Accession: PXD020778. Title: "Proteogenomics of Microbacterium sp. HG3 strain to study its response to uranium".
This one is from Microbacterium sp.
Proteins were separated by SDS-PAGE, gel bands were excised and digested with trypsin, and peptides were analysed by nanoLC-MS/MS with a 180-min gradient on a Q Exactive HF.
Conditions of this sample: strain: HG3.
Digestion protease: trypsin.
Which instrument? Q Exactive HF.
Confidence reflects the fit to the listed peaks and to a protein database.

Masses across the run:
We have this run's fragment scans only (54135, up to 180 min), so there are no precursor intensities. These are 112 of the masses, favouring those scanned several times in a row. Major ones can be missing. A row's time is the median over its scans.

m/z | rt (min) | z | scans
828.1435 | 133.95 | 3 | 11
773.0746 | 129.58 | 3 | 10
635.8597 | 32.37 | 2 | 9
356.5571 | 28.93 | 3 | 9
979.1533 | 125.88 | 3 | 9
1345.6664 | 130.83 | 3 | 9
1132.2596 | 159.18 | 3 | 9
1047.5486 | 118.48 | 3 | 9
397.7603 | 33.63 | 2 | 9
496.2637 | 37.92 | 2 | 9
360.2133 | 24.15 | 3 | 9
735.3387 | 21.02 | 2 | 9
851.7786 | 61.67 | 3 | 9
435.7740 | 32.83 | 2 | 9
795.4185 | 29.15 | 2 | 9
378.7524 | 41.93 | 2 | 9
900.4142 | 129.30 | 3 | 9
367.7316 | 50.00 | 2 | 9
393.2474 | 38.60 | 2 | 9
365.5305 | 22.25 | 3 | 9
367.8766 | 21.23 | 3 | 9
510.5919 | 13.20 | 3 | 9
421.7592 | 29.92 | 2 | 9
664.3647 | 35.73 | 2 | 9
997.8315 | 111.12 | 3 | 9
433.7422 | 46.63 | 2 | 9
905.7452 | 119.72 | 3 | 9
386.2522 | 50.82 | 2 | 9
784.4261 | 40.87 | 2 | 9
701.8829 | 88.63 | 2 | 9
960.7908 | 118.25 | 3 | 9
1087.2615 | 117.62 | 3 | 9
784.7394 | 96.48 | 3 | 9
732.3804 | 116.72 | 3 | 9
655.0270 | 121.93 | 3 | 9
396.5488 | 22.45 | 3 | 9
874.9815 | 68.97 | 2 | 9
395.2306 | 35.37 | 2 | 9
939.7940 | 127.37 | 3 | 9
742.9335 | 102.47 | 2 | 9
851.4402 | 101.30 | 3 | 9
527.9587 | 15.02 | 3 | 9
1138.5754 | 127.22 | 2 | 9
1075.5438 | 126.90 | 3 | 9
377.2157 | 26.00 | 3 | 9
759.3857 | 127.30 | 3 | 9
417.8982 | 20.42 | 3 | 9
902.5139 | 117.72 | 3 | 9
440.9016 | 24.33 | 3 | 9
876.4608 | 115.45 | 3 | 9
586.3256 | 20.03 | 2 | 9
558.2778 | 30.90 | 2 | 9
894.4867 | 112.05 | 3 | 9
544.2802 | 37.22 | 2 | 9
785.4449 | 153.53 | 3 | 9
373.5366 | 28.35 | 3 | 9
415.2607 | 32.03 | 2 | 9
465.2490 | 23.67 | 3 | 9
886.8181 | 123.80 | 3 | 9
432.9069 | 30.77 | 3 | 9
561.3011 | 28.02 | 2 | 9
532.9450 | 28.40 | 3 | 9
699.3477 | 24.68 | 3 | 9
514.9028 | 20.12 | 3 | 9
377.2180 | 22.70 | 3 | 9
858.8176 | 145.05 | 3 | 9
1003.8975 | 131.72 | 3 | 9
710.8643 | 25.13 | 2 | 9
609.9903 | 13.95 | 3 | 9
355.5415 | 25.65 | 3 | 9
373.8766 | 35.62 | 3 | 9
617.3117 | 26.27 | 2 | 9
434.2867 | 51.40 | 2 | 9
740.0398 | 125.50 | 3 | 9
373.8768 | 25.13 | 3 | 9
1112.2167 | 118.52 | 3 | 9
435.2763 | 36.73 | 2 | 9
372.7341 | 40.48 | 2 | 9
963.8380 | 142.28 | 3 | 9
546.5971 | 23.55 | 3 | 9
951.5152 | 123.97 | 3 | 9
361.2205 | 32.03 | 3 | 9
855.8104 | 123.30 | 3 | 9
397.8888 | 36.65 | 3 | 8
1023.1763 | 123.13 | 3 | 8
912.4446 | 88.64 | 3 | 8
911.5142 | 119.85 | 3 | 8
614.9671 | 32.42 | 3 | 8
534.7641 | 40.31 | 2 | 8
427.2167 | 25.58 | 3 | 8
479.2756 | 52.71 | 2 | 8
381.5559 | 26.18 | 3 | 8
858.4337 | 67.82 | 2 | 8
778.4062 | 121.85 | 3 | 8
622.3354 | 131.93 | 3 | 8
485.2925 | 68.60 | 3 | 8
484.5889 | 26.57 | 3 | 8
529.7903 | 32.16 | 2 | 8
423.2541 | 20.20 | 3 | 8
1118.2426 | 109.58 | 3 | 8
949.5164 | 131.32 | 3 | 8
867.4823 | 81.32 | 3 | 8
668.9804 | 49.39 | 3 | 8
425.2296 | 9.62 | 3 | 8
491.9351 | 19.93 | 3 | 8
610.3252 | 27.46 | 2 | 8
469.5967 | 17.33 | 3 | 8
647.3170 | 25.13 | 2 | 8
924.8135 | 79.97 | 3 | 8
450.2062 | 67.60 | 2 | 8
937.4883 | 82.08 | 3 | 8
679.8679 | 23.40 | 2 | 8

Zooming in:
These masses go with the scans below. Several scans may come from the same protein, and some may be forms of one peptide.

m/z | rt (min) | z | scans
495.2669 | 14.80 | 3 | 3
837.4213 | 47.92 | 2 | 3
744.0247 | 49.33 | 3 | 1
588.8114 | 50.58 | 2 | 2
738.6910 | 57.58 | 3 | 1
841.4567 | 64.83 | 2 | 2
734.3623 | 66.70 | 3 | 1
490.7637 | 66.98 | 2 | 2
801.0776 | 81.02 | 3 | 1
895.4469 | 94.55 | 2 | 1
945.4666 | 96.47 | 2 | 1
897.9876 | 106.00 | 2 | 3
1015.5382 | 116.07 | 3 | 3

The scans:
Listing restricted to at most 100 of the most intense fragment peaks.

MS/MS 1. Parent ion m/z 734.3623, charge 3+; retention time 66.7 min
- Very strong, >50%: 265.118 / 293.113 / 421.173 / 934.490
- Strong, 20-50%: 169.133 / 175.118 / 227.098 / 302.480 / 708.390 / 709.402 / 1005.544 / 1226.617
Match: YEQVGTPVTGYAPEPWHLR via the M+1 peak, moderate, 80% / YEQ[Deamidated]VGTPVTGYAPEPWHLR, very low, 10%
The extra dalton could be deamidation or an isotope peak.
Annotation for the leading candidate:
175.12,y1
265.12,a2
293.11,b2
421.17,b3
708.39,y5
934.49,y7
1005.54,y8

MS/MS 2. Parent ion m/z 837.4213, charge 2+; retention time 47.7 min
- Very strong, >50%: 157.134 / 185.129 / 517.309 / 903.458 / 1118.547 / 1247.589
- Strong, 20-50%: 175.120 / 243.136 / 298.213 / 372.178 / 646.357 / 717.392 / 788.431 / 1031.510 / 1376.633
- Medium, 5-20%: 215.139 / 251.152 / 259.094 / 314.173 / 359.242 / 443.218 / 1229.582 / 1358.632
Match: AIIEESQDAAEGTLAR, very high, 99%
Annotation:
157.13,a2
175.12,y1
185.13,b2
215.14,int(TL)
243.14,int(IE)
259.09,int(EE)
298.21,b3
359.24,y3
372.18,int(IEE)
517.31,y5
646.36,y6
717.39,y7
788.43,y8
903.46,y9
1031.51,y10
1118.55,y11
1229.58,y12-H2O
1247.59,y12
1358.63,y13-H2O
1376.63,y13

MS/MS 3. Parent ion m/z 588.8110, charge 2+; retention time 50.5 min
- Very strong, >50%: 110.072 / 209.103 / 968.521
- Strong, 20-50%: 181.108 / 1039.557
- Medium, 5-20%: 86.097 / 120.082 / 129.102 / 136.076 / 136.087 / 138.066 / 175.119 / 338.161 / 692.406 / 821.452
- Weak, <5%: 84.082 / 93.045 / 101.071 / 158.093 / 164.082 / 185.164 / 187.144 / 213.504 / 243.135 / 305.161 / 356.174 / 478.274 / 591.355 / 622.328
Match: HAFETLGVFR, very high, 99%
Annotation:
86.10,imm. L/I
110.07,imm. H
120.08,imm. F
158.09,y1-NH3
175.12,y1
181.11,a2
209.10,b2
305.16,y2-NH3
338.16,b3-H2O
356.17,b3
478.27,y4
692.41,y6
821.45,y7
968.52,y8
1039.56,y9

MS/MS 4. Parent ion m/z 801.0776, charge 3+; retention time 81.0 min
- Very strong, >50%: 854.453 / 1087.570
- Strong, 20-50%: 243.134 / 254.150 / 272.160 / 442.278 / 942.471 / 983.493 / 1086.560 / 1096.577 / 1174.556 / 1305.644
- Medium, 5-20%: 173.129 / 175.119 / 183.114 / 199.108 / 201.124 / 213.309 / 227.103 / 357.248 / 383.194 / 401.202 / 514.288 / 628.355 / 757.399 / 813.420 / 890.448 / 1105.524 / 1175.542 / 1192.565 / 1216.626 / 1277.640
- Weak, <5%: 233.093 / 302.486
Match: NGALRDSVEYSIIEPEWPAVR, very high, 99%
Annotation:
173.13,int(SI-CO)
175.12,y1
183.11,int(SI-H2O)
199.11,int(EP-CO)
201.12,int(SI)
227.10,int(EP)
243.13,int(IE)
442.28,y4
628.36,y5
757.40,y6
813.42,b8
854.45,y7
942.47,b9
983.49,y8
1096.58,y9
1105.52,b10
1174.56,b11-H2O
1175.54,b11-NH3
1192.57,b11
1305.64,b12

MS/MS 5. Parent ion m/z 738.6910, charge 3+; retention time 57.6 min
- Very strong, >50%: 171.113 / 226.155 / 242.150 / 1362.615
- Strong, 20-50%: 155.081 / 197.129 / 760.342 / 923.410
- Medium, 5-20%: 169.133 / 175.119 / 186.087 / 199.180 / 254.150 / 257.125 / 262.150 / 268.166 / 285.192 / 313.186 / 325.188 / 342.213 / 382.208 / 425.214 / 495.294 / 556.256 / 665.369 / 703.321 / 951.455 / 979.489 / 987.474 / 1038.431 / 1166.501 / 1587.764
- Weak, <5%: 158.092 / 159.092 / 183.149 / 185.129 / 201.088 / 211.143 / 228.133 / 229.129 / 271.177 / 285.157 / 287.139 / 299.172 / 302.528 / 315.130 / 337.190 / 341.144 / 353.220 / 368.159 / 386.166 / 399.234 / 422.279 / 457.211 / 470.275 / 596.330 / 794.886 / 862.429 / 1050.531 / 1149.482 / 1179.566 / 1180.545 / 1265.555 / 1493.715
Match: GLAAGGAEPKPVQDYGFMYSR, very high, 99%
Annotation:
158.09,y1-NH3
169.13,int(PV-CO)
171.11,b2
175.12,y1
185.13,int(LA)
186.09,int(AGG)
197.13,int(PV)
201.09,int(AE)
226.16,int(PK)
228.13,int(VQ)
242.15,b3
257.13,int(AAGG)
262.15,y2
285.19,a4
313.19,b4
315.13,int(GGAE)
325.19,int(PVQ)
368.16,int(YGF)
422.28,int(PKPV)
425.21,y3
556.26,y4
703.32,y5
760.34,y6
923.41,y7
951.46,y17^2+
1038.43,y8
1149.48,y9-NH3
1166.50,y9
1265.56,y10
1362.62,y11
1493.72,b16-H2O
1587.76,y13

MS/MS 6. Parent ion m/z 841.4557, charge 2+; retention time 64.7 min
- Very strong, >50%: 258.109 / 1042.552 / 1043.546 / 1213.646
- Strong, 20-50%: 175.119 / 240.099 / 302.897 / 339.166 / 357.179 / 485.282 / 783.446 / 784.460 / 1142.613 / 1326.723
Match: EQVLAVC[Carbamidomethyl]VGVAAPVNR, high, 90%
Annotation:
175.12,y1
240.10,b2-H2O
258.11,b2
339.17,b3-H2O
357.18,b3
485.28,y4
783.45,y8
1042.55,y10

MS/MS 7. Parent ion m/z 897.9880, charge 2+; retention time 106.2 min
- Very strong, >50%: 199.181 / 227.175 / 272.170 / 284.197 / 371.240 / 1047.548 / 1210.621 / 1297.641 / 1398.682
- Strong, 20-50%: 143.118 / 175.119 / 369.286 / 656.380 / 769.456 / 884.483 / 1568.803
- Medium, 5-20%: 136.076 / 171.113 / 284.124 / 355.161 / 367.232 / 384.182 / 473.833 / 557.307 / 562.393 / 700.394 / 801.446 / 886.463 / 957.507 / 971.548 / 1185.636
Match: ILGLTSYYDIVADVPR, very high, 99%
Annotation:
136.08,imm. Y
143.12,int(LG-CO)
171.11,int(LG)
175.12,y1
199.18,a2
227.18,b2
272.17,y2
284.20,b3
371.24,y3
557.31,y5
656.38,y6
769.46,y7
884.48,y8
1047.55,y9
1210.62,y10
1297.64,y11
1398.68,y12
1568.80,y14

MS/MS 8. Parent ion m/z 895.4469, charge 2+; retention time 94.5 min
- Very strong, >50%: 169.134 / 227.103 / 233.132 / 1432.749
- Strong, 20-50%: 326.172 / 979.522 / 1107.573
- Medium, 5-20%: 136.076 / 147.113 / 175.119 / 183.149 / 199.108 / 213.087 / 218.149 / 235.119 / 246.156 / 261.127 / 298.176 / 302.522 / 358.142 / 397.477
Match: PEMPEVQGLSTFLGER, high, 90%
Annotation:
175.12,y1
199.11,a2
227.10,b2
326.17,int(PEV)
358.14,b3
979.52,y9
1107.57,y10
1432.75,y13

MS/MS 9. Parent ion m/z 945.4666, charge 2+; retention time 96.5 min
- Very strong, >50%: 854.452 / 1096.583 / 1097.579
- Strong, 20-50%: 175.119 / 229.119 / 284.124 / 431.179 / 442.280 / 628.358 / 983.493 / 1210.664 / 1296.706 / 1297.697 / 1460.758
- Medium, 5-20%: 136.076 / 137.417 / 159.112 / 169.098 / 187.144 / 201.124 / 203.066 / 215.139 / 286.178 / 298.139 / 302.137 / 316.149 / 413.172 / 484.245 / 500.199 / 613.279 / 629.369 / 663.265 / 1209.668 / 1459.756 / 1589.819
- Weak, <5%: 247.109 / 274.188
Relative to scan 4, this peptide measures about 511.29 Da lighter. Shared peaks include scan 4's y1, y4, y5, y7, y8 and y9. Moved by the same mass: that scan's b9 to 431.18 (b4 here).
Match: DSVEYSIIEPEWPAVR, very high, 99%
Annotation:
136.08,imm. Y
169.10,int(PA)
175.12,y1
201.12,int(SI)
203.07,b2
229.12,int(VE)
274.19,y2
284.12,b3-H2O
298.14,int(SVE-H2O)
302.14,b3
316.15,int(SVE)
413.17,b4-H2O
431.18,b4
442.28,y4
628.36,y5
663.27,b6-H2O
854.45,y7
983.49,y8
1096.58,y9
1209.67,y10
1296.71,y11
1459.76,y12

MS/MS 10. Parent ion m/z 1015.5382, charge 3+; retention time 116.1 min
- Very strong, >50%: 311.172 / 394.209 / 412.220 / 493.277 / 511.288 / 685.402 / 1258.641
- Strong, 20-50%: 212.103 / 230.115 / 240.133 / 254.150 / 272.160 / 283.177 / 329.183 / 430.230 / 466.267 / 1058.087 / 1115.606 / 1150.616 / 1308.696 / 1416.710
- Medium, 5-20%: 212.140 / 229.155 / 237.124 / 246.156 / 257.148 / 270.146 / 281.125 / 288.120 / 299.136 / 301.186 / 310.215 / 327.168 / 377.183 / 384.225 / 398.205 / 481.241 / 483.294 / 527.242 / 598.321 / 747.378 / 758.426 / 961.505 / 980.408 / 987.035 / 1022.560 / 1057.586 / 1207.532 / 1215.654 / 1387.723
Match: SLAGTVSEADAALDLDLLATRFEGPALATR, high, 90%
Annotation:
212.10,int(AGT-H2O)
230.12,int(AGT)
254.15,b3-H2O
272.16,b3
288.12,int(SEA)
301.19,a4
311.17,b4-H2O
329.18,b4
412.22,b5-H2O
430.23,b5
511.29,b6-H2O
598.32,b7-H2O
685.40,y7
758.43,y14^2+
961.51,y9
1057.59,y20^2+
1150.62,y22^2+
1258.64,y24^2+

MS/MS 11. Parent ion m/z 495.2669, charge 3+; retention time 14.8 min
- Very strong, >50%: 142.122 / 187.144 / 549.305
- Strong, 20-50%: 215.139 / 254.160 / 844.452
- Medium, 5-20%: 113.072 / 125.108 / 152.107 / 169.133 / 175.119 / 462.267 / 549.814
Match: LTGDPRPVGEVSTR, high, 90%
Annotation:
175.12,y1
187.14,a2
215.14,b2
254.16,int(PR)
462.27,y4
549.31,y10^2+
844.45,y8

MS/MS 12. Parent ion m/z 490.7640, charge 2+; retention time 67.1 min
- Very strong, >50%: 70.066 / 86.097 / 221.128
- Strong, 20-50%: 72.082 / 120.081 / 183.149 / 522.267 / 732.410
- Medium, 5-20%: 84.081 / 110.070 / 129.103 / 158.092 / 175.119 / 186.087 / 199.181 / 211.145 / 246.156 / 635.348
Match: TFPLFEAR, very high, 99%
Annotation:
70.07,imm. P
86.10,imm. L/I
120.08,imm. F
158.09,y1-NH3
175.12,y1
183.15,int(PL-CO)
211.15,int(PL)
221.13,a2
246.16,y2
522.27,y4
635.35,y5
732.41,y6

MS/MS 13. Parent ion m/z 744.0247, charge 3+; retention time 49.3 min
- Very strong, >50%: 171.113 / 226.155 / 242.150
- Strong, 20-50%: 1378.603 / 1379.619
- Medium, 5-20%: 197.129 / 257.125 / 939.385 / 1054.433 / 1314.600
Compared with scan 5, this peptide measures about 16.00 Da heavier. The peaks in common include scan 5's b2 and b3. Shifted by that mass: that scan's y8 to 1054.43, y11 to 1378.60.
Match: GLAAGGAEPKPVQDYGFM[Oxidation]YSR, high, 90%
Annotation:
171.11,b2
197.13,int(PV)
226.16,int(PK)
242.15,b3
257.13,int(AAGG)
939.39,y7
1054.43,y8
1378.60,y11

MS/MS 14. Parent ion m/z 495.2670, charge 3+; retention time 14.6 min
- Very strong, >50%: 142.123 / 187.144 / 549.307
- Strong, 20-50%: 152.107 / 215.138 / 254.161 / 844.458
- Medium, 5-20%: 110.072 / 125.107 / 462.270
Same precursor as scan 11 and at about the same time. The peaks in common include that scan's b2, y4, y8 and y10^2+.
Match: LTGDPRPVGEVSTR, high, 90%
Annotation:
187.14,a2
215.14,b2
254.16,int(PR)
462.27,y4
549.31,y10^2+
844.46,y8

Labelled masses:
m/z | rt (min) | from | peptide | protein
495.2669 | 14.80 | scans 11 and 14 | LTGDPRPVGEVSTR | -
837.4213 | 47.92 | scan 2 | AIIEESQDAAEGTLAR | -
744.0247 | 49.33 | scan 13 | GLAAGGAEPKPVQDYGFM[Oxidation]YSR | -
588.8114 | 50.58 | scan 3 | HAFETLGVFR | GNAT family N-acetyltransferase (A0ACD4B3J4)
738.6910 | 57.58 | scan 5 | GLAAGGAEPKPVQDYGFMYSR | -
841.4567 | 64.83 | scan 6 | EQVLAVC[Carbamidomethyl]VGVAAPVNR | -
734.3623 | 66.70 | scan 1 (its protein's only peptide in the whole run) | YEQVGTPVTGYAPEPWHLR via the M+1 peak (uncertain) | D-alanyl-D-alanine carboxypeptidase-like core domain-containing protein (A0A4Y4BA27) (rests on one peptide)
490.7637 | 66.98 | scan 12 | TFPLFEAR | -
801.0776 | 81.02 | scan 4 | NGALRDSVEYSIIEPEWPAVR | GNAT family N-acetyltransferase (A0ACD4B3J4)
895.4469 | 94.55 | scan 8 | PEMPEVQGLSTFLGER | -
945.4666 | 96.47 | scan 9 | DSVEYSIIEPEWPAVR | GNAT family N-acetyltransferase (A0ACD4B3J4)
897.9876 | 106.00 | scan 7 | ILGLTSYYDIVADVPR | GNAT family N-acetyltransferase (A0ACD4B3J4)
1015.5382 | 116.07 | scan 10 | SLAGTVSEADAALDLDLLATRFEGPALATR | -

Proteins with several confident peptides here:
- Scans 3, 4, 7 and 9: 4 peptides of GNAT family N-acetyltransferase (NMQ05_12890, A0ACD4B3J4, Microbacterium maritypicum). These scans cover residues 82-97, 125-134 and 169-189 of its 200 residues.